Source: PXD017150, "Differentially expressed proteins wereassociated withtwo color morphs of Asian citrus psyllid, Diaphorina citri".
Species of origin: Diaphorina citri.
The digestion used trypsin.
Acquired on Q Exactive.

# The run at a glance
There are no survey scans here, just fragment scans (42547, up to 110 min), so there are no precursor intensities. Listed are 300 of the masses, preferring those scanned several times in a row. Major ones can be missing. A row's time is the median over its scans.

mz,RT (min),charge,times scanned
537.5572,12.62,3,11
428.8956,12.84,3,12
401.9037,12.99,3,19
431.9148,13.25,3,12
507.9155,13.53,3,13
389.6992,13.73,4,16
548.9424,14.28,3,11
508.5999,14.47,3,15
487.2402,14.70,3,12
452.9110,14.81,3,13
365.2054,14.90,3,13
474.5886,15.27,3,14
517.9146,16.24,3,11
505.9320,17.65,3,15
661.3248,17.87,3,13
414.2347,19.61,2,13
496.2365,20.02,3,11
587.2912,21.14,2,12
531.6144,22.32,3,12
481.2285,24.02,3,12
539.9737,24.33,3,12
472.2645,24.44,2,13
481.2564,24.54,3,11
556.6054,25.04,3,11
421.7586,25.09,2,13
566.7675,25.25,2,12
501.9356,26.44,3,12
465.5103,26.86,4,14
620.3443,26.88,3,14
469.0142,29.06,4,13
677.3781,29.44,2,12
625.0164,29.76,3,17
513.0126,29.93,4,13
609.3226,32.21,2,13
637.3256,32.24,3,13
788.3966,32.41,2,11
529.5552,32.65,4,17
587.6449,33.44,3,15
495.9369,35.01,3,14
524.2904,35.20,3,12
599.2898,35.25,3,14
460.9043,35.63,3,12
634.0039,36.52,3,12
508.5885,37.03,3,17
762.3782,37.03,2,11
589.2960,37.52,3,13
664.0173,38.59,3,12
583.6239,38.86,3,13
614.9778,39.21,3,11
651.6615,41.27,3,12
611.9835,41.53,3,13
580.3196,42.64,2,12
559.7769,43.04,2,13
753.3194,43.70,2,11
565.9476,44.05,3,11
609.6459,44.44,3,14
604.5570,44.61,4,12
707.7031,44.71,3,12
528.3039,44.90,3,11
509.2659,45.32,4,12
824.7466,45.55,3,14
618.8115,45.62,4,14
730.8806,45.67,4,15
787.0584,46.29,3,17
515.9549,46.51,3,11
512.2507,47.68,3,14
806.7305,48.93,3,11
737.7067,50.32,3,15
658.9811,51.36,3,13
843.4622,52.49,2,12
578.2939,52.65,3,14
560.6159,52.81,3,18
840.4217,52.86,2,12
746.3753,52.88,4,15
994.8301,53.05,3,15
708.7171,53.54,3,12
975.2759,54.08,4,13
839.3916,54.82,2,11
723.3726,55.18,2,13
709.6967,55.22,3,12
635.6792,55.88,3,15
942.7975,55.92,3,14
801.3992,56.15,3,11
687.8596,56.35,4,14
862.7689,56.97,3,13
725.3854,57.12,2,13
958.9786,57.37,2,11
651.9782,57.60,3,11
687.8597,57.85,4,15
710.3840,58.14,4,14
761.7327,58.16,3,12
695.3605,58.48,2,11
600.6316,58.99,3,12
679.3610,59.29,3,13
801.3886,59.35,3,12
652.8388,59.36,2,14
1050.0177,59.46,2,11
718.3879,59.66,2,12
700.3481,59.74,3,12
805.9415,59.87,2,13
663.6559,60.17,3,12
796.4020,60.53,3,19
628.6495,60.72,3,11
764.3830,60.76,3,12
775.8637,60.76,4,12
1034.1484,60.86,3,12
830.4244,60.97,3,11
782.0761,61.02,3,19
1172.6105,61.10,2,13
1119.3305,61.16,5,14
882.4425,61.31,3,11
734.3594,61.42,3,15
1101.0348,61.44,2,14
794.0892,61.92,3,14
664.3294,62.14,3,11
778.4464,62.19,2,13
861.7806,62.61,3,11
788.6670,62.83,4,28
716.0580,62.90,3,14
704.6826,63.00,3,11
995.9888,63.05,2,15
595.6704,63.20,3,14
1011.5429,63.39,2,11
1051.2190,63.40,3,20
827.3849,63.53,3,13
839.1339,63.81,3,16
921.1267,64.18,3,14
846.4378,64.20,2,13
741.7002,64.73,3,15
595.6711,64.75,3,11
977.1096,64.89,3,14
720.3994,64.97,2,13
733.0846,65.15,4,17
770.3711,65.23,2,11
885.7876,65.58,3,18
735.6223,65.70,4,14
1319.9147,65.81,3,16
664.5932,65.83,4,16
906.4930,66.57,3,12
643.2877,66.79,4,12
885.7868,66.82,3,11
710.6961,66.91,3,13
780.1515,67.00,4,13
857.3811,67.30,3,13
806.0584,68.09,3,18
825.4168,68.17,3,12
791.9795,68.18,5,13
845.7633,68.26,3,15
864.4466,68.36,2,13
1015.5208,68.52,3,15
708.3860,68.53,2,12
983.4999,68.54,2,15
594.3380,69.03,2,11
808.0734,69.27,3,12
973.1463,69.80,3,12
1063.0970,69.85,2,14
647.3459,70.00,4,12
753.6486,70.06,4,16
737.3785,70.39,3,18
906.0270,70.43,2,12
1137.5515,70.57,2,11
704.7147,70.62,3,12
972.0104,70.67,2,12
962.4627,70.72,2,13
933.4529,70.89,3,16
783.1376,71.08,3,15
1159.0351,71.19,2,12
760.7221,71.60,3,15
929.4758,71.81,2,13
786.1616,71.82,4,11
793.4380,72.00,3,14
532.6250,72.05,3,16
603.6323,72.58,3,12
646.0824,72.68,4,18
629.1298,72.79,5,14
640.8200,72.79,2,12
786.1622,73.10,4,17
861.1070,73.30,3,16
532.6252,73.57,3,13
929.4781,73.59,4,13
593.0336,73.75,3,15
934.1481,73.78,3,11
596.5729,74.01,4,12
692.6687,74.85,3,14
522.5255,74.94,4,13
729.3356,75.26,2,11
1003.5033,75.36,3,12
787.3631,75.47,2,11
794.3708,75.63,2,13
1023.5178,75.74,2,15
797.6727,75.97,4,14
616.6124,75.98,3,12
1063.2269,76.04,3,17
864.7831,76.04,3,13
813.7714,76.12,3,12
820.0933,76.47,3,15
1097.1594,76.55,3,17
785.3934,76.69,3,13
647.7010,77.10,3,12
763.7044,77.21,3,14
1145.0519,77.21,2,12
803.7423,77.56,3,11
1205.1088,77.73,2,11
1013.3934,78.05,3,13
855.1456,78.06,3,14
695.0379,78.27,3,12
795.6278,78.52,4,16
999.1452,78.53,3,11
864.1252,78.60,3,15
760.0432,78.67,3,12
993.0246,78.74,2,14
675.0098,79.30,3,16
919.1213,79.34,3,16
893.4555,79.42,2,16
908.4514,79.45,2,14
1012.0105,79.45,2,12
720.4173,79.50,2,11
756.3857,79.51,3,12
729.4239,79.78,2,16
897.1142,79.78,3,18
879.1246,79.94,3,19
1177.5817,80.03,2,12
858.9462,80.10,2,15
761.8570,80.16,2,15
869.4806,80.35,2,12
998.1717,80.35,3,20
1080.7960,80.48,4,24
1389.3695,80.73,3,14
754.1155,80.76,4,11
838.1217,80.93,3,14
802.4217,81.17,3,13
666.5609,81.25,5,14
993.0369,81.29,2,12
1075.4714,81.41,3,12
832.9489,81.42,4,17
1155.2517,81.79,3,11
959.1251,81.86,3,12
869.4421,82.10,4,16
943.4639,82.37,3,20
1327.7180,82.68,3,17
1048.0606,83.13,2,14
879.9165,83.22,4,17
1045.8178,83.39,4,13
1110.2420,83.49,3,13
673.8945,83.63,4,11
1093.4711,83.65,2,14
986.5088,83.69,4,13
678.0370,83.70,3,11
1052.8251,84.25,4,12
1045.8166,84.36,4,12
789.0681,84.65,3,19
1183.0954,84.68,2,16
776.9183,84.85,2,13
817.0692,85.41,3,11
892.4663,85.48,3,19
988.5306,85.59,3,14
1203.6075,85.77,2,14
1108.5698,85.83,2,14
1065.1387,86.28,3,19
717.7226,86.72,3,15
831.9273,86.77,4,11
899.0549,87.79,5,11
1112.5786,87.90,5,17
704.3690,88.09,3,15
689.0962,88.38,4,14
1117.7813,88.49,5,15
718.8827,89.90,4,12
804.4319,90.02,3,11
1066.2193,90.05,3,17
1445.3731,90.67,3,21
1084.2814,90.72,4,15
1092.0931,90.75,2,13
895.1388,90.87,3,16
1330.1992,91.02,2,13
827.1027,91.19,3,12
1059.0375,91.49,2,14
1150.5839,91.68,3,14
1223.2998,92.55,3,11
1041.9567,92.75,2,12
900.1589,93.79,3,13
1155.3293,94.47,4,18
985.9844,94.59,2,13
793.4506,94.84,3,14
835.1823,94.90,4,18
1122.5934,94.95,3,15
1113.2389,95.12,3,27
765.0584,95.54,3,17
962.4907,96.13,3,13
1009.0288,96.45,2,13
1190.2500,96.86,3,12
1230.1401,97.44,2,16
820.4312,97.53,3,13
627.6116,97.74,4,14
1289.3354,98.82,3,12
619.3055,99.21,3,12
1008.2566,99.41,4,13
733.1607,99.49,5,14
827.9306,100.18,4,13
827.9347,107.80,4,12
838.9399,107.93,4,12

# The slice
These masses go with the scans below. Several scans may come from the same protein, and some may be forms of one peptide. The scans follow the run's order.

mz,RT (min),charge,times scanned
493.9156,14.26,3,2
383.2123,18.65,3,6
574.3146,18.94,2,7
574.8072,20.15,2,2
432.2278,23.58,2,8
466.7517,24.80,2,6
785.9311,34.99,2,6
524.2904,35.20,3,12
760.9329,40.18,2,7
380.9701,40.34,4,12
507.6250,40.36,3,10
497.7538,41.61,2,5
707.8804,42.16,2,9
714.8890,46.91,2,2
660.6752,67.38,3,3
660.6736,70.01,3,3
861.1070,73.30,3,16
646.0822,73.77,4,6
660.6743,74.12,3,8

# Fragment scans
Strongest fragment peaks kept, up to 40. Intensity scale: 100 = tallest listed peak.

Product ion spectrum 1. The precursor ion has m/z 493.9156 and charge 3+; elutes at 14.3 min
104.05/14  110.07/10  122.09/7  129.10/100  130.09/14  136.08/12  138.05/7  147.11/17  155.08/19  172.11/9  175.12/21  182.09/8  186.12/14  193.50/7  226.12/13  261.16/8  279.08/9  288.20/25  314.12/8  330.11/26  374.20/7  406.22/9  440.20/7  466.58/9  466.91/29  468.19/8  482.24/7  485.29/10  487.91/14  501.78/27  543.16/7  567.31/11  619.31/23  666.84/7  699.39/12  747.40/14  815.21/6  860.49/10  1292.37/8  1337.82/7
Interpreted peaks: 129.10: y1-H2O; 501.78: y9²⁺; 330.11: b3-NH3; 619.31: y5; 147.11: y1; 130.09: y1-NH3; 487.91: parent-H2O³⁺; 747.40: y6; 104.05: imm M; 567.31: y10²⁺; 860.49: y7; 172.11: a2; 261.16: y2; 182.09: b2-H2O; 374.20: y6²⁺
Proposed sequence: QAM(+15.99)MAALKEQTNK
Estimated confidence: 0.90
Not ruled out: QAMM(+15.99)AALKEQTNK, 0.05
The fragments leave the site open.
Source protein: Troponin T isoform X5 (LOC103514096, A0A3Q0J3F5)

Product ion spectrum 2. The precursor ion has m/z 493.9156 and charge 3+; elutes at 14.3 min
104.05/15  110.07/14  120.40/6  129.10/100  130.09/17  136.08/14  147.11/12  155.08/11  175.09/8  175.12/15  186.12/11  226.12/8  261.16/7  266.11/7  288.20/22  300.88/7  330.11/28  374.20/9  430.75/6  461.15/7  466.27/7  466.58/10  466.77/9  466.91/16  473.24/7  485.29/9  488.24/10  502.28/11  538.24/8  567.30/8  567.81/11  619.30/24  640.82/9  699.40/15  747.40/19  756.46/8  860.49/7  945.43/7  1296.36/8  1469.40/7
Same precursor as scan 1 and at about the same time. Recurring here: that scan's y1, y2, y5, y6, y6²⁺, y7 and y10²⁺.
Interpreted peaks: 129.10: y1-H2O; 330.11: b3-NH3; 619.30: y5; 747.40: y6; 130.09: y1-NH3; 104.05: imm M; 147.11: y1; 488.24: parent-NH3³⁺; 374.20: y6²⁺; 640.82: y11²⁺; 567.30: y10²⁺; 461.15: b4-NH3; 261.16: y2; 466.27: y8²⁺; 473.24: y4-NH3; 860.49: y7; 430.75: y7²⁺
Proposed sequence: QAM(+15.99)MAALKEQTNK
Estimated confidence: 0.98
Source protein: Troponin T isoform X5 (LOC103514096, A0A3Q0J3F5)

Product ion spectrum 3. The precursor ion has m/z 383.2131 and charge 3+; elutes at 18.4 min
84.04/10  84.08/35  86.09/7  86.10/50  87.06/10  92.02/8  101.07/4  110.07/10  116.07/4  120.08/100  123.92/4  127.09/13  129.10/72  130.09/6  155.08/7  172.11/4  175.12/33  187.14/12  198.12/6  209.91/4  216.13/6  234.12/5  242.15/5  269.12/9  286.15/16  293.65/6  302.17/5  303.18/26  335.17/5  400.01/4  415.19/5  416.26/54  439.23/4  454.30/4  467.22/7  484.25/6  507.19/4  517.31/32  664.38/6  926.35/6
Interpreted peaks: 120.08: imm F; 416.26: y3; 86.10: imm L/I; 84.08: imm K-NH3; 175.12: y1; 517.31: y4; 303.18: y2; 286.15: y2-NH3; 127.09: internal GP-CO; 87.06: imm N; 84.04: imm Q-NH3; 269.12: internal GPN; 467.22: b5-NH3; 155.08: internal GP; 198.12: b2-H2O; 664.38: y5; 216.13: b2; 484.25: b5; 242.15: internal IQ; 234.12: b5-NH3²⁺; 101.07: imm Q
Proposed sequence: SKGPNFTIQR
Estimated confidence: 0.98
Source protein: Troponin T isoform X5 (LOC103514096, A0A3Q0J3F5)

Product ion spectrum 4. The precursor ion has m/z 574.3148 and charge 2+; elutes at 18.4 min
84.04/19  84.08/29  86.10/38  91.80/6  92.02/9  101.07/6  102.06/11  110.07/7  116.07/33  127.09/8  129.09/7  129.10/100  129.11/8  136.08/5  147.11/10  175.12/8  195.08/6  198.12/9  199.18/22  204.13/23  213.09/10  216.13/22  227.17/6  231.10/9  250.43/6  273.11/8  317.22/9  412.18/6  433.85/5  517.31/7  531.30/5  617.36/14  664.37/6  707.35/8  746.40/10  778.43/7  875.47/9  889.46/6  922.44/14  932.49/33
The same neutral mass as scan 3, at another charge and at about the same time. Recurring here: that scan's b2, y1, y4 and y5.
Interpreted peaks: 86.10: imm L/I; 932.49: y8; 84.08: imm K-NH3; 216.13: b2; 84.04: imm Q-NH3; 875.47: y7; 198.12: b2-H2O; 175.12: y1; 778.43: y6; 517.31: y4; 101.07: imm Q; 664.37: y5
Proposed sequence: SKGPNFTIQR
Estimated confidence: 0.99
Source protein: Troponin T isoform X5 (LOC103514096, A0A3Q0J3F5)

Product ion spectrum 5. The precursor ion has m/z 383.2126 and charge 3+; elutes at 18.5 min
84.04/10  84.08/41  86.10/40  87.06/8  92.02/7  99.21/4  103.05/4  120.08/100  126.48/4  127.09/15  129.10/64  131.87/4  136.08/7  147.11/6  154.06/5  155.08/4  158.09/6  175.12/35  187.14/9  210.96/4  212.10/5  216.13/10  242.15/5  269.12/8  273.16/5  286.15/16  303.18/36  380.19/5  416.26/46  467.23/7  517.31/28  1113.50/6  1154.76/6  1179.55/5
The same neutral mass as scan 4, in a different charge state and at about the same time. The peaks in common include scan 4's b2, y1 and y4.
Interpreted peaks: 120.08: imm F; 416.26: y3; 84.08: imm K-NH3; 86.10: imm L/I; 303.18: y2; 175.12: y1; 517.31: y4; 286.15: y2-NH3; 127.09: internal GP-CO; 84.04: imm Q-NH3; 216.13: b2; 87.06: imm N; 269.12: internal GPN; 467.23: b5-NH3; 158.09: y1-NH3; 242.15: internal IQ; 212.10: internal PN; 273.16: b3; 155.08: internal GP
Proposed sequence: SKGPNFTIQR
Estimated confidence: 0.98
Source protein: Troponin T isoform X5 (LOC103514096, A0A3Q0J3F5)

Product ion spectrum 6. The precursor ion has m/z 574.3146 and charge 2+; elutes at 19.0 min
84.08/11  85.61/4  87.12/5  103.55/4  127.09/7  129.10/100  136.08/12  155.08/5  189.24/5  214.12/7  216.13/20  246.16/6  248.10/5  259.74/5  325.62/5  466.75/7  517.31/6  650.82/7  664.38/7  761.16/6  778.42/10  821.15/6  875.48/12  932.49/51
Same precursor as scan 4. Shared peaks include scan 4's b2, y4, y5, y6, y7 and y8.
Interpreted peaks: 932.49: y8; 216.13: b2; 875.48: y7; 84.08: imm K-NH3; 778.42: y6; 664.38: y5; 466.75: y8²⁺; 517.31: y4
Proposed sequence: SKGPNFTIQR
Estimated confidence: 0.99
Source protein: Troponin T isoform X5 (LOC103514096, A0A3Q0J3F5)

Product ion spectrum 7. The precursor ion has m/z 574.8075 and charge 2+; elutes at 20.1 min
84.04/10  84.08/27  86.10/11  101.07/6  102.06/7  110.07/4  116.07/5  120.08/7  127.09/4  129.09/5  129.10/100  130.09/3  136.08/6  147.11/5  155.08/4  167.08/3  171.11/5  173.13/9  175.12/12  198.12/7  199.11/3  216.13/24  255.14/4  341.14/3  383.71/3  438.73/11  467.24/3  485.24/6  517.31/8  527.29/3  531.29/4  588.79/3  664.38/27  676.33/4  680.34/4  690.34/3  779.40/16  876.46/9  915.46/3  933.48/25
Compared with scan 3, the neutral mass is about 0.98 Da heavier. Recurring here: that scan's b2, y1, y4 and y5. Shifted by that mass: that scan's b5 to 485.24.
Interpreted peaks: 84.08: imm K-NH3; 664.38: y5; 933.48: y8; 216.13: b2; 779.40: y6; 175.12: y1; 438.73: y7²⁺; 86.10: imm L/I; 84.04: imm Q-NH3; 876.46: y7; 517.31: y4; 120.08: imm F; 198.12: b2-H2O; 485.24: b5; 101.07: imm Q; 127.09: internal GP-CO; 155.08: internal GP; 531.29: y9²⁺; 255.14: b3-H2O; 199.11: b2-NH3; 915.46: y8-H2O; 467.24: y8²⁺
Proposed sequence: SKGPN(+0.98)FTIQR
Estimated confidence: 0.99
Source protein: Troponin T isoform X5 (LOC103514096, A0A3Q0J3F5)

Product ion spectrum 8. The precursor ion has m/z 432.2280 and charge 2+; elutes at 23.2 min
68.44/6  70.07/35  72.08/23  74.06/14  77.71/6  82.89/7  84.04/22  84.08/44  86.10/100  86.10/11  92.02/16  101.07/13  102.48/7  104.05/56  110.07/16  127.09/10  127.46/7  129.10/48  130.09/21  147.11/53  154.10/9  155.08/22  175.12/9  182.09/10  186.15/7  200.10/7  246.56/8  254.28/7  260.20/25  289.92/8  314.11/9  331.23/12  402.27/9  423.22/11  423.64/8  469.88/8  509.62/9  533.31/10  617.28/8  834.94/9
Interpreted peaks: 86.10: imm L/I; 104.05: imm M; 147.11: y1; 129.10: y1-H2O; 84.08: imm K-NH3; 260.20: y2; 84.04: imm Q-NH3; 130.09: y1-NH3; 101.07: a1; 331.23: y3; 423.22: parent-H2O²⁺; 533.31: y5; 182.09: b2-H2O; 314.11: b3-NH3; 402.27: y4; 200.10: b2
Proposed sequence: QAMMAALK
Estimated confidence: 0.99
Source protein: Troponin T isoform X5 (LOC103514096, A0A3Q0J3F5)

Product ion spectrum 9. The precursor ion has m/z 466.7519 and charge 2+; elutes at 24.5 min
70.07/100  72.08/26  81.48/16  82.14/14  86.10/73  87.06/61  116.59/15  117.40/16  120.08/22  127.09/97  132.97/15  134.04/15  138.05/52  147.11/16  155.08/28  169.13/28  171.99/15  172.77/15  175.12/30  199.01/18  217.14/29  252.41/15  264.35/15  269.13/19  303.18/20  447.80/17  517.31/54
Relative to scan 5, the neutral mass is about 215.13 Da lighter. Shared peaks include that scan's y1, y2 and y4.
Interpreted peaks: 70.07: imm P; 127.09: a2; 86.10: imm L/I; 87.06: imm N; 517.31: y4; 175.12: y1; 155.08: b2; 120.08: imm F; 303.18: y2; 269.13: b3
Proposed sequence: GPNFTIQR
Estimated confidence: 0.99
Source protein: Troponin T isoform X5 (LOC103514096, A0A3Q0J3F5)

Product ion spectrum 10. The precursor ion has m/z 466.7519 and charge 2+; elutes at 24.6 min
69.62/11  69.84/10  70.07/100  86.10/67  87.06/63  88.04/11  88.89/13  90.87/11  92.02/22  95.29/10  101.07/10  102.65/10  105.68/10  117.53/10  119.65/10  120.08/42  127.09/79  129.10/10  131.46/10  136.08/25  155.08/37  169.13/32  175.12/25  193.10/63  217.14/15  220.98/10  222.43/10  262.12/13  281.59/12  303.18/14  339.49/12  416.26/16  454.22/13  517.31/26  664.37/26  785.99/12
The same precursor as scan 9 and at about the same time. Shared peaks include that scan's b2, y1, y2 and y4.
Interpreted peaks: 70.07: imm P; 127.09: a2; 86.10: imm L/I; 87.06: imm N; 120.08: imm F; 155.08: b2; 517.31: y4; 664.37: y5; 175.12: y1; 416.26: y3; 303.18: y2; 262.12: internal NF; 101.07: imm Q
Proposed sequence: GPNFTIQR
Estimated confidence: 0.99
Source protein: Troponin T isoform X5 (LOC103514096, A0A3Q0J3F5)

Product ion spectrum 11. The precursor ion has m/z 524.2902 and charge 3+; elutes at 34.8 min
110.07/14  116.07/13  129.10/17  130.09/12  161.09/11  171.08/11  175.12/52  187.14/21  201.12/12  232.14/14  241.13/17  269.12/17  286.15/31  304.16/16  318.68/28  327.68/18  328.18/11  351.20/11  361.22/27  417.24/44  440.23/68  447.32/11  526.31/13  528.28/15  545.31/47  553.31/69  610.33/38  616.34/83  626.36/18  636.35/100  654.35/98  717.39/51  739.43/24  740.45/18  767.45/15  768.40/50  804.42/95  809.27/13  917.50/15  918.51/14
Interpreted peaks: 636.35: b6-H2O; 654.35: b6; 804.42: y7; 616.34: y5; 553.31: b5; 440.23: b4; 175.12: y1; 717.39: y6; 545.31: y4; 417.24: y3; 286.15: b2; 318.68: b6-H2O²⁺; 327.68: b6²⁺; 626.36: a6; 269.12: b2-NH3; 304.16: y2; 528.28: y4-NH3; 767.45: b7; 917.50: y8; 201.12: internal LS
Proposed sequence: REPGLTLSTAQLER
Estimated confidence: 0.99
Source protein: Troponin T isoform X5 (LOC103514096, A0A3Q0J3F5)

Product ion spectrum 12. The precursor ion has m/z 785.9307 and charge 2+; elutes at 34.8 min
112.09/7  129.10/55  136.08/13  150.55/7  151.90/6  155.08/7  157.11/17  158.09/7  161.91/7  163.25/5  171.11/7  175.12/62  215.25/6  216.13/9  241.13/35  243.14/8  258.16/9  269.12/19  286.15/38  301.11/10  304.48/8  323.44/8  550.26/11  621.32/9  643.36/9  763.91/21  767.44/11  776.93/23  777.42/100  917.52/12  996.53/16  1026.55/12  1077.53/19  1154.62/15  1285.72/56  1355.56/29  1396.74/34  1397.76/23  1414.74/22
The same neutral mass as scan 11, at another charge and at about the same time. The peaks in common include that scan's b2, b7 and y1.
Interpreted peaks: 777.42: parent-NH3²⁺; 175.12: y1; 1285.72: y12; 286.15: b2; 1396.74: b13; 776.93: parent-H2O²⁺; 1414.74: y13; 269.12: b2-NH3; 157.11: y1-H2O; 1154.62: b11; 1026.55: b10; 917.52: y8; 767.44: b7; 258.16: a2; 643.36: y12²⁺; 243.14: internal LE; 171.11: internal GL; 155.08: internal PG; 112.09: imm R-NH3; 158.09: y1-NH3
Proposed sequence: REPGLTLSTAQLER
Estimated confidence: 0.99
Source protein: Troponin T isoform X5 (LOC103514096, A0A3Q0J3F5)

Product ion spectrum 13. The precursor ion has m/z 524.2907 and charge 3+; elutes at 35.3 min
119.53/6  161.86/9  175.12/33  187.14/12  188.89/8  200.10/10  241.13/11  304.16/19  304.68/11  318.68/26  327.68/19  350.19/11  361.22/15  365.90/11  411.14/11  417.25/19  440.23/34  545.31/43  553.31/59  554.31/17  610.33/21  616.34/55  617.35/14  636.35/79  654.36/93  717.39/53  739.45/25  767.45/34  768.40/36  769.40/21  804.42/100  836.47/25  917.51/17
Same precursor as scan 11. The peaks in common include scan 11's y1, y2, y3, y4, y5, y6, y7 and y8.
Interpreted peaks: 804.42: y7; 654.36: b6; 636.35: b6-H2O; 553.31: b5; 616.34: y5; 717.39: y6; 545.31: y4; 767.45: b7; 440.23: b4; 175.12: y1; 318.68: b6-H2O²⁺; 739.45: a7; 327.68: b6²⁺; 304.16: y2; 417.25: y3; 917.51: y8; 350.19: y6-H2O²⁺; 200.10: internal AQ
Proposed sequence: REPGLTLSTAQLER
Estimated confidence: 0.99
Source protein: Troponin T isoform X5 (LOC103514096, A0A3Q0J3F5)

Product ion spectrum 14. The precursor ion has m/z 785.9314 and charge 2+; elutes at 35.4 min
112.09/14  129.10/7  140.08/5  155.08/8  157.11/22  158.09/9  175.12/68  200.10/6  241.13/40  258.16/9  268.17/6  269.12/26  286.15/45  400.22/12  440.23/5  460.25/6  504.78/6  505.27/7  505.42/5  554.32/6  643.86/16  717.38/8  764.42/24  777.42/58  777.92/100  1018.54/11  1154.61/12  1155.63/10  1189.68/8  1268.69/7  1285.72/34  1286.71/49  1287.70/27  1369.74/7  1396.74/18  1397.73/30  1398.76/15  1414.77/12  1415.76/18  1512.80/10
The same neutral mass as scan 11, in a different charge state. The peaks in common include that scan's b2, b4, y1 and y6.
Interpreted peaks: 777.92: parent-NH3²⁺ iso1; 175.12: y1; 777.42: parent-NH3²⁺; 1286.71: y12 iso1; 286.15: b2; 1285.72: y12; 1397.73: y13-NH3; 269.12: b2-NH3; 157.11: y1-H2O; 1396.74: b13; 1415.76: y13 iso1; 112.09: imm R-NH3; 1154.61: b11; 400.22: y3-NH3; 1414.77: y13; 1018.54: y9; 258.16: a2; 158.09: y1-NH3; 155.08: internal PG; 717.38: y6; 1268.69: y12-NH3; 505.27: b10-NH3²⁺; 504.78: b10-H2O²⁺; 200.10: internal AQ; 440.23: b4
Proposed sequence: REPGLTLSTAQLER
Estimated confidence: 0.99
Source protein: Troponin T isoform X5 (LOC103514096, A0A3Q0J3F5)

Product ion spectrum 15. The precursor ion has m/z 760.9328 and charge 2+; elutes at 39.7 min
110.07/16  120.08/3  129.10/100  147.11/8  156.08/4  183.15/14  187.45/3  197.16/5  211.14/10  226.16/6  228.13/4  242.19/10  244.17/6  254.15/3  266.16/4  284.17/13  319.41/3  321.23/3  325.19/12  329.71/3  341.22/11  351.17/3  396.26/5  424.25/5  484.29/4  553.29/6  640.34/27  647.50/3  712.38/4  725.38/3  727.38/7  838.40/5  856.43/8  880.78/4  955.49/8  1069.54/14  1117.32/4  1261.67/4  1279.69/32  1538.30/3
Interpreted peaks: 129.10: y1-H2O; 1279.69: y11; 640.34: y11²⁺; 110.07: imm H; 1069.54: y9; 284.17: y2; 325.19: internal PLN; 242.19: b2; 147.11: y1; 955.49: y8; 856.43: y7; 727.38: y6; 553.29: internal PLNVE; 424.25: internal PLNV; 484.29: y4; 1261.67: y11-H2O; 266.16: y2-H2O; 321.23: b3-H2O
Proposed sequence: IKPLNVEGWSIHK
Estimated confidence: 0.99
Source protein: Troponin T isoform X5 (LOC103514096, A0A3Q0J3F5)

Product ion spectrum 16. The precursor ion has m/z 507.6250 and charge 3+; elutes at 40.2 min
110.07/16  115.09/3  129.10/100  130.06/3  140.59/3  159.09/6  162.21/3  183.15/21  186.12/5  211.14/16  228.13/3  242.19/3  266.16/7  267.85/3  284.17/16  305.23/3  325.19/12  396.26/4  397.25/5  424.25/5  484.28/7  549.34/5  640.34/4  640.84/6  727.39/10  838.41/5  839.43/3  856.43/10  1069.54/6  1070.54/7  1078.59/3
Same neutral mass as scan 15, in a different charge state and at about the same time. The peaks in common include scan 15's b2, y2, y4, y6, y7, y9 and y11²⁺.
Interpreted peaks: 129.10: y1-H2O; 110.07: imm H; 284.17: y2; 325.19: internal PLN; 727.39: y6; 856.43: y7; 266.16: y2-H2O; 1070.54: y9 iso1; 484.28: y4; 159.09: imm W; 640.84: y11²⁺ iso1; 1069.54: y9; 549.34: b5-NH3; 838.41: y7-H2O; 397.25: y3; 424.25: internal PLNV; 640.34: y11²⁺; 242.19: b2
Proposed sequence: IKPLNVEGWSIHK
Estimated confidence: 0.99
Source protein: Troponin T isoform X5 (LOC103514096, A0A3Q0J3F5)

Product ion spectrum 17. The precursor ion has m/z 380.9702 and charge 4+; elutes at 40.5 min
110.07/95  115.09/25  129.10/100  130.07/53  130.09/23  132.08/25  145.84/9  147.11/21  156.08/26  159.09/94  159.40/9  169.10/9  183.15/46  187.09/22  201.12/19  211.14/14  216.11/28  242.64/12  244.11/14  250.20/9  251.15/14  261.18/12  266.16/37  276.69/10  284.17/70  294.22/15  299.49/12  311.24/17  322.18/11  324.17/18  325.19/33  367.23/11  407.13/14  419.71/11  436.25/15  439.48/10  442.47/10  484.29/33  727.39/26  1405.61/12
The same neutral mass as scan 15, at another charge. The peaks in common include that scan's y1, y2, y4 and y6.
Interpreted peaks: 129.10: y1-H2O; 110.07: imm H; 159.09: imm W; 284.17: y2; 266.16: y2-H2O; 484.29: y4; 325.19: internal PLN; 727.39: y6; 130.09: y1-NH3; 147.11: y1; 311.24: a3; 419.71: y7-H2O²⁺
Proposed sequence: IKPLNVEGWSIHK
Estimated confidence: 0.90
Source protein: Troponin T isoform X5 (LOC103514096, A0A3Q0J3F5)

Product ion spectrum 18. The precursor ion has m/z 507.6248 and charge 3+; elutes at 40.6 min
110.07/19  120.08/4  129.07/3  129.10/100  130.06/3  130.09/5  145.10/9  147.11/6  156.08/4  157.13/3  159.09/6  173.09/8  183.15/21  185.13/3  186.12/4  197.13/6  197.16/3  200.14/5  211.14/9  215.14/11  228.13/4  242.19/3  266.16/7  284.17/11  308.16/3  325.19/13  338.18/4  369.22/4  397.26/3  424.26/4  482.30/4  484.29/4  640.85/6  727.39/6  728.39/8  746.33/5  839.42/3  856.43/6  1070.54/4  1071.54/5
The same precursor as scan 16 and at about the same time. Shared peaks include that scan's b2, y2, y3, y4, y6 and y7.
Interpreted peaks: 129.10: y1-H2O; 110.07: imm H; 325.19: internal PLN; 284.17: y2; 266.16: y2-H2O; 727.39: y6; 147.11: y1; 159.09: imm W; 856.43: y7; 130.09: y1-NH3; 484.29: y4; 338.18: internal SIH; 424.26: internal PLNV; 242.19: b2; 397.26: y3
Proposed sequence: IKPLNVEGWSIHK
Estimated confidence: 0.99
Source protein: Troponin T isoform X5 (LOC103514096, A0A3Q0J3F5)

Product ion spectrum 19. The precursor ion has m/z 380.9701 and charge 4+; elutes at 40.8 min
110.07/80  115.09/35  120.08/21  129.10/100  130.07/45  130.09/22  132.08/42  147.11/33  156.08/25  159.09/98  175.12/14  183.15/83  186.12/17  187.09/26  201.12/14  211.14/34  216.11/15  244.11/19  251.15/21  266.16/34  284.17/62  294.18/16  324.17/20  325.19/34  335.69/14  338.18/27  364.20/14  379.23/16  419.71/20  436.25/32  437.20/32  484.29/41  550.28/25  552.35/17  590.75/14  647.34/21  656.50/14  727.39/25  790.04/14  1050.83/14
The same neutral mass as scan 15, at another charge. Shared peaks include scan 15's y1, y2, y4 and y6.
Interpreted peaks: 129.10: y1-H2O; 159.09: imm W; 110.07: imm H; 284.17: y2; 484.29: y4; 266.16: y2-H2O; 325.19: internal PLN; 147.11: y1; 338.18: internal SIH; 727.39: y6; 130.09: y1-NH3; 419.71: y7-H2O²⁺; 364.20: y6²⁺; 335.69: y5²⁺
Proposed sequence: IKPLNVEGWSIHK
Estimated confidence: 0.90
Source protein: Troponin T isoform X5 (LOC103514096, A0A3Q0J3F5)

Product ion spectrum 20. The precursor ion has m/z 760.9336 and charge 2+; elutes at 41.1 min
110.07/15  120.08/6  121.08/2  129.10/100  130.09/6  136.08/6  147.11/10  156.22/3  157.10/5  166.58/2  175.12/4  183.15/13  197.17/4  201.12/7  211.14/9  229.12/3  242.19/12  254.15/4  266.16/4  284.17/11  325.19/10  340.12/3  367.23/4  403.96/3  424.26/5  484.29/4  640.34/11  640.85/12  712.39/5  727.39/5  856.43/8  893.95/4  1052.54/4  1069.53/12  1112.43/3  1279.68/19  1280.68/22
The same neutral mass as scan 18, at another charge. Shared peaks include scan 18's b2, y1, y2, y4, y6 and y7.
Interpreted peaks: 129.10: y1-H2O; 1280.68: y11 iso1; 1279.68: y11; 110.07: imm H; 640.85: y11²⁺ iso1; 242.19: b2; 1069.53: y9; 284.17: y2; 640.34: y11²⁺; 325.19: internal PLN; 147.11: y1; 856.43: y7; 130.09: y1-NH3; 424.26: internal PLNV; 727.39: y6; 266.16: y2-H2O; 484.29: y4
Proposed sequence: IKPLNVEGWSIHK
Estimated confidence: 0.99
Source protein: Troponin T isoform X5 (LOC103514096, A0A3Q0J3F5)

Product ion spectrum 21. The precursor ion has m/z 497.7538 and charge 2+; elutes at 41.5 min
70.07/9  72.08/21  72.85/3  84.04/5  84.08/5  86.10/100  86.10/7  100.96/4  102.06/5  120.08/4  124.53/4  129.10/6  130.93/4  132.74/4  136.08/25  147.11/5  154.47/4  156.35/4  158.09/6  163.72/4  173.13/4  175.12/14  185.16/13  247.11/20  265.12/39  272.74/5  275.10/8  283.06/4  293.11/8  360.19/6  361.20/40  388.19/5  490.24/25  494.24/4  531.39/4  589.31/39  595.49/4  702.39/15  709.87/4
Interpreted peaks: 86.10: imm L/I; 361.20: y2; 265.12: a2; 589.31: y4; 490.24: y3; 136.08: imm Y; 72.08: imm V; 702.39: y5; 175.12: y1; 293.11: b2; 275.10: b2-H2O; 158.09: y1-NH3; 84.04: imm E-H2O; 388.19: b3-H2O; 102.06: a1
Proposed sequence: EYIVEWR
Estimated confidence: 0.99
Source protein: Troponin T isoform X5 (LOC103514096, A0A3Q0J3F5)

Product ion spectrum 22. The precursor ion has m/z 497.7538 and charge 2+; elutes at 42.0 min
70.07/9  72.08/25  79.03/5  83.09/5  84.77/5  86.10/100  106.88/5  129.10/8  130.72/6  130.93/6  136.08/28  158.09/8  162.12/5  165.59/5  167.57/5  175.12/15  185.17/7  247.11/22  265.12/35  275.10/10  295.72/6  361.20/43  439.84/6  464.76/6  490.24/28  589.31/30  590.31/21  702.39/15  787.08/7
The same precursor as scan 21. The peaks in common include scan 21's y1, y2, y3, y4 and y5.
Interpreted peaks: 86.10: imm L/I; 361.20: y2; 265.12: a2; 589.31: y4; 136.08: imm Y; 490.24: y3; 72.08: imm V; 175.12: y1; 702.39: y5; 275.10: b2-H2O; 158.09: y1-NH3
Proposed sequence: EYIVEWR
Estimated confidence: 0.99
Source protein: Troponin T isoform X5 (LOC103514096, A0A3Q0J3F5)

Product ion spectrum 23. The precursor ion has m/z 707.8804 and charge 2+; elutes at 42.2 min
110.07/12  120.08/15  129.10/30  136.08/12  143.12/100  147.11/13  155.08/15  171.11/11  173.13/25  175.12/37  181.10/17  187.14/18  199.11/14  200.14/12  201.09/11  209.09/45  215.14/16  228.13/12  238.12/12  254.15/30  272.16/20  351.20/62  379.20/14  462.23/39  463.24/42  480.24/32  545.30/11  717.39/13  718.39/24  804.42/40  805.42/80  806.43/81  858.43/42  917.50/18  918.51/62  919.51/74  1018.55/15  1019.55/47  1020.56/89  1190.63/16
Against scan 14, the neutral mass is about 156.10 Da lighter. Recurring here: scan 14's y1, y6 and y9.
Interpreted peaks: 209.09: b2-H2O; 804.42: y7; 175.12: y1; 480.24: b5-H2O; 917.50: y8; 1018.55: y9; 379.20: b4-H2O; 199.11: a2; 717.39: y6; 545.30: y4
Proposed sequence: EPGLTLSTAQLER
Estimated confidence: 0.99
Source protein: Troponin T isoform X5 (LOC103514096, A0A3Q0J3F5)

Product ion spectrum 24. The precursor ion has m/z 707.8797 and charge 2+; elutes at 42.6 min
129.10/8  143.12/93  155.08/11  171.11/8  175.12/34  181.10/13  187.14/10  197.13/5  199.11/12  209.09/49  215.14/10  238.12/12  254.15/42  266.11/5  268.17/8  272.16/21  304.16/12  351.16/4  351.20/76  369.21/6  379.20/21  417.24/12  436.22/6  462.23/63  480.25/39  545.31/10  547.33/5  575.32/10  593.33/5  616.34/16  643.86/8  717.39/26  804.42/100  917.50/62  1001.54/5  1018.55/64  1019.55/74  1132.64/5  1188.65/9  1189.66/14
The same precursor as scan 23 and at about the same time. The peaks in common include scan 23's y1, y4, y6, y7, y8 and y9.
Interpreted peaks: 804.42: y7; 143.12: internal GL-CO; 1019.55: y9 iso1; 1018.55: y9; 917.50: y8; 209.09: b2-H2O; 254.15: internal GLT-H2O; 480.25: b5-H2O; 175.12: y1; 717.39: y6; 272.16: internal GLT; 379.20: b4-H2O; 616.34: y5; 417.24: y3; 304.16: y2; 199.11: a2; 155.08: internal PG; 545.31: y4; 187.14: internal LT-CO; 215.14: internal LT; 1188.65: y11; 171.11: internal GL; 268.17: internal PGL; 369.21: internal PGLT; 266.11: b3-H2O; 197.13: internal LT-H2O; 593.33: b6-H2O
Proposed sequence: EPGLTLSTAQLER
Estimated confidence: 0.99
Source protein: Troponin T isoform X5 (LOC103514096, A0A3Q0J3F5)

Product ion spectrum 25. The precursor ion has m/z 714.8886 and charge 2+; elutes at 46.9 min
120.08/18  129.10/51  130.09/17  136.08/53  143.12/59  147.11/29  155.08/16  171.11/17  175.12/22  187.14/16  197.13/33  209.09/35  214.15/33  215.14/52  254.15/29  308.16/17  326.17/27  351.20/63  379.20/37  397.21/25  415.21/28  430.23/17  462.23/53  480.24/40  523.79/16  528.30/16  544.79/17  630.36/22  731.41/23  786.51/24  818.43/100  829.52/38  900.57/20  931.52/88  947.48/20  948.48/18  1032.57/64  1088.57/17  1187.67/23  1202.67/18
Relative to scan 23, this peptide measures about 14.02 Da heavier. Shared peaks include scan 23's y1. Shifted by that mass: scan 23's y6 to 731.41, y7 to 818.43, y8 to 931.52, y9 to 1032.57.
Interpreted peaks: 818.43: y7; 931.52: y8; 1032.57: y9; 480.24: b5-H2O; 379.20: b4-H2O; 209.09: b2-H2O; 397.21: b4; 731.41: y6; 175.12: y1; 630.36: y5; 1202.67: y11
Proposed sequence: EPGLTLSTAQLE(+14.02)R
Estimated confidence: 0.85
Not ruled out: anything else, 0.15
Source protein: Troponin T isoform X5 (LOC103514096, A0A3Q0J3F5)

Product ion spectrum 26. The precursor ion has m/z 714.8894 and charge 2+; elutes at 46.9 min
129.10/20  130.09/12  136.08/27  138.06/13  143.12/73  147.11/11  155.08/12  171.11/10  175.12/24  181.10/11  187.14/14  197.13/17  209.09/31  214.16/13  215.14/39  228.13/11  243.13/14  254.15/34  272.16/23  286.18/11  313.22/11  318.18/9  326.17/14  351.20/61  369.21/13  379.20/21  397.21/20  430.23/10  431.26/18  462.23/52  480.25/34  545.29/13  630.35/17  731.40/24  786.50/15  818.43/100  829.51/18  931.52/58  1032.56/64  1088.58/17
The same precursor as scan 25 and at about the same time. Shared peaks include that scan's b4, y1, y5, y6, y7, y8 and y9.
Interpreted peaks: 818.43: y7; 143.12: internal GL-CO; 1032.56: y9; 931.52: y8; 215.14: internal LT; 480.25: b5-H2O; 254.15: internal GLT-H2O; 209.09: b2-H2O; 175.12: y1; 731.40: y6; 272.16: internal GLT; 379.20: b4-H2O; 397.21: b4; 431.26: y3; 630.35: y5; 197.13: internal LT-H2O; 187.14: internal LT-CO; 369.21: a4; 155.08: internal PG; 171.11: internal GL; 318.18: y2
Proposed sequence: EPGLTLSTAQLE(+14.02)R
Estimated confidence: 0.90
Source protein: Troponin T isoform X5 (LOC103514096, A0A3Q0J3F5)

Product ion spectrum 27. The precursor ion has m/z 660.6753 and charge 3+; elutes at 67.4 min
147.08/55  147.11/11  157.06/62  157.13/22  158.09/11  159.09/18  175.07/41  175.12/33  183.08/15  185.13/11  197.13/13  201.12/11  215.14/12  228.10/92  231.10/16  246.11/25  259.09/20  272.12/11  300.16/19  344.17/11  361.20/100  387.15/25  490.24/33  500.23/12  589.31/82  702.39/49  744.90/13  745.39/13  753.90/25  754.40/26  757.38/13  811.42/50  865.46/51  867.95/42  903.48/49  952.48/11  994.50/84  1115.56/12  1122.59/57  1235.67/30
Against scan 21, the neutral mass is about 985.51 Da heavier. Shared peaks include scan 21's y1, y2, y3, y4 and y5.
Interpreted peaks: 361.20: y2; 228.10: b3-H2O; 994.50: y7; 589.31: y4; 157.06: b2-H2O; 1122.59: y8; 147.08: a2; 865.46: y6; 811.42: y12²⁺; 903.48: y14²⁺; 702.39: y5; 867.95: y13²⁺; 175.07: b2; 490.24: y3; 175.12: y1; 1235.67: y9; 754.40: y11²⁺ iso1; 387.15: internal DE(+14.02)Q; 246.11: b3; 753.90: y11²⁺; 157.13: internal AL-CO; 259.09: internal DE(+14.02); 300.16: internal ALD; 159.09: imm W; 231.10: internal DE(+14.02)-CO; 745.39: y11-NH3²⁺; 744.90: y11-H2O²⁺; 1115.56: b10; 500.23: internal LDE(+14.02)Q; 185.13: internal AL; 344.17: y2-NH3; 158.09: y1-NH3; 272.12: internal E(+14.02)Q
Proposed sequence: SSALDE(+14.02)QLKEYIVEWR
Estimated confidence: 0.85
Not ruled out: anything else, 0.15
Source protein: Troponin T isoform X5 (LOC103514096, A0A3Q0J3F5)

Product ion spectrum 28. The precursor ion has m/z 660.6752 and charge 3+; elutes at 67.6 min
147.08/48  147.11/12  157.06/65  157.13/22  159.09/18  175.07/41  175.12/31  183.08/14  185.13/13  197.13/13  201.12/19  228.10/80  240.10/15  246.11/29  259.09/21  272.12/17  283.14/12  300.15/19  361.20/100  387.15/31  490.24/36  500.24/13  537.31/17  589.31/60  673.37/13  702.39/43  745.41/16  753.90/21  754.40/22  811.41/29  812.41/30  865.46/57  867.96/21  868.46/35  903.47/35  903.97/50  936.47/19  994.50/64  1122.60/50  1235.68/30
The same precursor as scan 27 and at about the same time. Shared peaks include scan 27's y6, y7, y8, y9, y11²⁺, y12²⁺, y13²⁺ and y14²⁺.
Interpreted peaks: 361.20: y2; 228.10: b3-H2O; 157.06: b2-H2O; 994.50: y7; 589.31: y4; 865.46: y6; 1122.60: y8; 903.97: y14²⁺ iso1; 147.08: a2; 702.39: y5; 175.07: b2; 490.24: y3; 903.47: y14²⁺; 868.46: y13²⁺ iso1; 175.12: y1; 387.15: internal DE(+14.02)Q; 1235.68: y9; 811.41: y12²⁺; 246.11: b3; 157.13: internal AL-CO; 754.40: y11²⁺ iso1; 753.90: y11²⁺; 259.09: internal DE(+14.02); 867.96: y13²⁺; 300.15: internal ALD; 159.09: imm W; 272.12: internal E(+14.02)Q; 500.24: internal LDE(+14.02)Q; 185.13: internal AL; 673.37: y10-H2O²⁺
Proposed sequence: SSALDE(+14.02)QLKEYIVEWR
Estimated confidence: 0.85
Not ruled out: anything else, 0.15
Source protein: Troponin T isoform X5 (LOC103514096, A0A3Q0J3F5)

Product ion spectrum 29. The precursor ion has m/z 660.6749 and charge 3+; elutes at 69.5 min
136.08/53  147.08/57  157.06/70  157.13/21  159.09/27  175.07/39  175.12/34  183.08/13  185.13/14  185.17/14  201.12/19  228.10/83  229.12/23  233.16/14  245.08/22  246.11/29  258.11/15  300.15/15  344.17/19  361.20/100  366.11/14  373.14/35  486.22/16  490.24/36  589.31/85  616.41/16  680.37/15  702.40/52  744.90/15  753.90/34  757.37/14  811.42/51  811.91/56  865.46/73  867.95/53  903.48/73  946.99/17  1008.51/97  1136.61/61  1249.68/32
The same precursor as scan 28, but 2 min later. A modification may sit on another residue here, which would move the fragments between the two sites. The peaks in common include scan 28's y3, y4, y5, y6, y11²⁺, y12²⁺, y13²⁺ and y14²⁺.
Interpreted peaks: 361.20: y2; 1008.51: y7; 589.31: y4; 228.10: b3-H2O; 903.48: y14²⁺; 865.46: y6; 157.06: b2-H2O; 1136.61: y8; 147.08: a2; 867.95: y13²⁺; 136.08: imm Y; 702.40: y5; 811.42: y12²⁺; 175.07: b2; 490.24: y3; 373.14: internal DEQ; 175.12: y1; 753.90: y11²⁺; 1249.68: y9; 246.11: b3; 159.09: imm W; 229.12: internal LD; 245.08: internal DE; 157.13: internal AL-CO; 201.12: internal LD-CO; 344.17: y2-NH3; 946.99: y15²⁺; 486.22: internal LDEQ; 744.90: y11-H2O²⁺; 300.15: internal ALD; 258.11: internal EQ; 680.37: y10-H2O²⁺; 185.13: internal AL
Proposed sequence: SSALDEQLKE(+14.02)YIVEWR
Estimated confidence: 0.90
Source protein: Troponin T isoform X5 (LOC103514096, A0A3Q0J3F5)

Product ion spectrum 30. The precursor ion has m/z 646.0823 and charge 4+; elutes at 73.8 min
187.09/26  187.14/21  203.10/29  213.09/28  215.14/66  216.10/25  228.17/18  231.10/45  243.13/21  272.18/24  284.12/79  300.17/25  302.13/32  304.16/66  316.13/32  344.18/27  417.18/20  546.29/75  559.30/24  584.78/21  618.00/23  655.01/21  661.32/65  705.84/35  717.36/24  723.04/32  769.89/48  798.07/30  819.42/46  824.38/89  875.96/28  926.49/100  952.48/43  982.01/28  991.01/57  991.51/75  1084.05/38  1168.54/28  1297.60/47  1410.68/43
Interpreted peaks: 926.49: y15²⁺; 824.38: y6; 284.12: b3-H2O; 546.29: y4; 991.51: y16²⁺ iso1; 215.14: internal TI; 304.16: y2; 661.32: y5; 991.01: y16²⁺; 769.89: y12²⁺; 1297.60: y10; 819.42: y13²⁺; 231.10: internal TE; 1410.68: y11; 952.48: y7; 1084.05: y17²⁺; 705.84: y11²⁺; 316.13: internal WE; 723.04: y17³⁺; 302.13: b3; 203.10: internal TE-CO; 982.01: y16-H2O²⁺; 875.96: y14²⁺; 213.09: internal TE-H2O; 1168.54: y9; 344.18: internal TEL; 300.17: internal LW; 272.18: internal LW-CO; 618.00: y15³⁺; 243.13: internal EL; 187.14: internal TI-CO; 584.78: y9²⁺; 417.18: internal WET; 228.17: internal VK
Proposed sequence: ATELWETIVKLETDKYDLEER
Estimated confidence: 0.99
Source protein: Troponin T isoform X5 (LOC103514096, A0A3Q0J3F5)

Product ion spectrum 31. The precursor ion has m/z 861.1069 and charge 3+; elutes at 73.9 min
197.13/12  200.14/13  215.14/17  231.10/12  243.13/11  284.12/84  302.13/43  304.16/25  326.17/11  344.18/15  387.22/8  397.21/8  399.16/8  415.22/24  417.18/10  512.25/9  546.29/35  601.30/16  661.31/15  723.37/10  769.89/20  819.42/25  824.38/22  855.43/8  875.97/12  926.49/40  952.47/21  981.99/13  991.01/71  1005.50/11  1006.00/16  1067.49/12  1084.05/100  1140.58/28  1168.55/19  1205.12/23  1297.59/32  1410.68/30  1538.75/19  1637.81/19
The same neutral mass as scan 30, in a different charge state and at about the same time. Shared peaks include that scan's y10, y11, y12²⁺, y13²⁺, y14²⁺, y15²⁺, y16²⁺ and y17²⁺.
Interpreted peaks: 1084.05: y17²⁺; 284.12: b3-H2O; 991.01: y16²⁺; 302.13: b3; 926.49: y15²⁺; 546.29: y4; 1297.59: y10; 1410.68: y11; 1140.58: y18²⁺; 819.42: y13²⁺; 304.16: y2; 415.22: b4; 1205.12: y19²⁺; 824.38: y6; 952.47: y7; 769.89: y12²⁺; 1538.75: y12; 1168.55: y9; 215.14: internal TI; 601.30: b5; 344.18: internal TEL; 661.31: y5; 981.99: y16-H2O²⁺; 875.97: y14²⁺; 231.10: internal TE; 1067.49: y8; 197.13: internal TI-H2O; 326.17: internal TEL-H2O; 243.13: internal EL; 417.18: internal WET; 399.16: internal WET-H2O; 397.21: b4-H2O; 855.43: parent-NH3³⁺; 387.22: a4
Proposed sequence: ATELWETIVKLETDKYDLEER
Estimated confidence: 0.99
Source protein: Troponin T isoform X5 (LOC103514096, A0A3Q0J3F5)

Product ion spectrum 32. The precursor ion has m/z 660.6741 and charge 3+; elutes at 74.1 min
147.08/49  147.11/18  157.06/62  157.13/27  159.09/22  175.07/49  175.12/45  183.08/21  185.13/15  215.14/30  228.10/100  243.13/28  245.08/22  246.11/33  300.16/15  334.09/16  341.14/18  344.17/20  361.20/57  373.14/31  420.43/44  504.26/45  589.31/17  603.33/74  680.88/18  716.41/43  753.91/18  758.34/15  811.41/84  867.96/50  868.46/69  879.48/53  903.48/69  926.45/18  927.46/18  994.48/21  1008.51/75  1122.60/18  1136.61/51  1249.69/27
Same precursor as scan 29, but 5 min later. A modification may sit on another residue here, which would move the fragments between the two sites. The peaks in common include that scan's y2, y7, y8, y9, y11²⁺, y12²⁺, y13²⁺ and y14²⁺.
Interpreted peaks: 228.10: b3-H2O; 811.41: y12²⁺; 1008.51: y7; 603.33: y4; 903.48: y14²⁺; 868.46: y13²⁺ iso1; 157.06: b2-H2O; 361.20: y2; 879.48: y6; 1136.61: y8; 867.96: y13²⁺; 175.07: b2; 147.08: a2; 175.12: y1; 504.26: y3; 716.41: y5; 246.11: b3; 373.14: internal DEQ; 215.14: internal VE(+14.02)-CO; 243.13: internal VE(+14.02); 157.13: internal AL-CO; 1249.69: y9; 159.09: imm W; 245.08: internal DE; 344.17: y2-NH3; 680.88: y10-NH3²⁺; 753.91: y11²⁺; 185.13: internal AL; 300.16: internal ALD
Proposed sequence: SSALDEQLKEYIVE(+14.02)WR
Estimated confidence: 0.90
Source protein: Troponin T isoform X5 (LOC103514096, A0A3Q0J3F5)

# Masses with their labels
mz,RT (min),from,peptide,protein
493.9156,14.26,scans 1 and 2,QAM(+15.99)MAALKEQTNK,Troponin T isoform X5 (A0A3Q0J3F5)
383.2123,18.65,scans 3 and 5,SKGPNFTIQR,Troponin T isoform X5 (A0A3Q0J3F5)
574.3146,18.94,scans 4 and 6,SKGPNFTIQR,Troponin T isoform X5 (A0A3Q0J3F5)
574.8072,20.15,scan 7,SKGPN(+0.98)FTIQR,Troponin T isoform X5 (A0A3Q0J3F5)
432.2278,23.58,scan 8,QAMMAALK,Troponin T isoform X5 (A0A3Q0J3F5)
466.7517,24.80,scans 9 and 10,GPNFTIQR,Troponin T isoform X5 (A0A3Q0J3F5)
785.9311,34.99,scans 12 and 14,REPGLTLSTAQLER,Troponin T isoform X5 (A0A3Q0J3F5)
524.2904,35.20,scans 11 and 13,REPGLTLSTAQLER,Troponin T isoform X5 (A0A3Q0J3F5)
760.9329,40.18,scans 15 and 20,IKPLNVEGWSIHK,Troponin T isoform X5 (A0A3Q0J3F5)
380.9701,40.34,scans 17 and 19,IKPLNVEGWSIHK,Troponin T isoform X5 (A0A3Q0J3F5)
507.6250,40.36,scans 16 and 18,IKPLNVEGWSIHK,Troponin T isoform X5 (A0A3Q0J3F5)
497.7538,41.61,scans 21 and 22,EYIVEWR,Troponin T isoform X5 (A0A3Q0J3F5)
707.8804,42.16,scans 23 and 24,EPGLTLSTAQLER,Troponin T isoform X5 (A0A3Q0J3F5)
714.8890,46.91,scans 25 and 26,EPGLTLSTAQLE(+14.02)R,Troponin T isoform X5 (A0A3Q0J3F5)
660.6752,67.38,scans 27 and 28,SSALDE(+14.02)QLKEYIVEWR,Troponin T isoform X5 (A0A3Q0J3F5)
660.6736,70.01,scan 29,SSALDEQLKE(+14.02)YIVEWR,Troponin T isoform X5 (A0A3Q0J3F5)
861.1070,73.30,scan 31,ATELWETIVKLETDKYDLEER,Troponin T isoform X5 (A0A3Q0J3F5)
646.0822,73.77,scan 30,ATELWETIVKLETDKYDLEER,Troponin T isoform X5 (A0A3Q0J3F5)
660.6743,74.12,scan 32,SSALDEQLKEYIVE(+14.02)WR,Troponin T isoform X5 (A0A3Q0J3F5)

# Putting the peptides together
- Scans 1, 2, 3, 4, 5, 6, 7, 8, 9, 10, 11, 12, 13, 14, 15, 16, 17, 18, 19, 20, 21, 22, 23, 24, 25, 26, 27, 28, 29, 30, 31 and 32: 10 peptides of Troponin T isoform X5 (LOC103514096, A0A3Q0J3F5). These scans cover residues 42-57, 126-162, 181-193 and 198-218 of its 379 residues.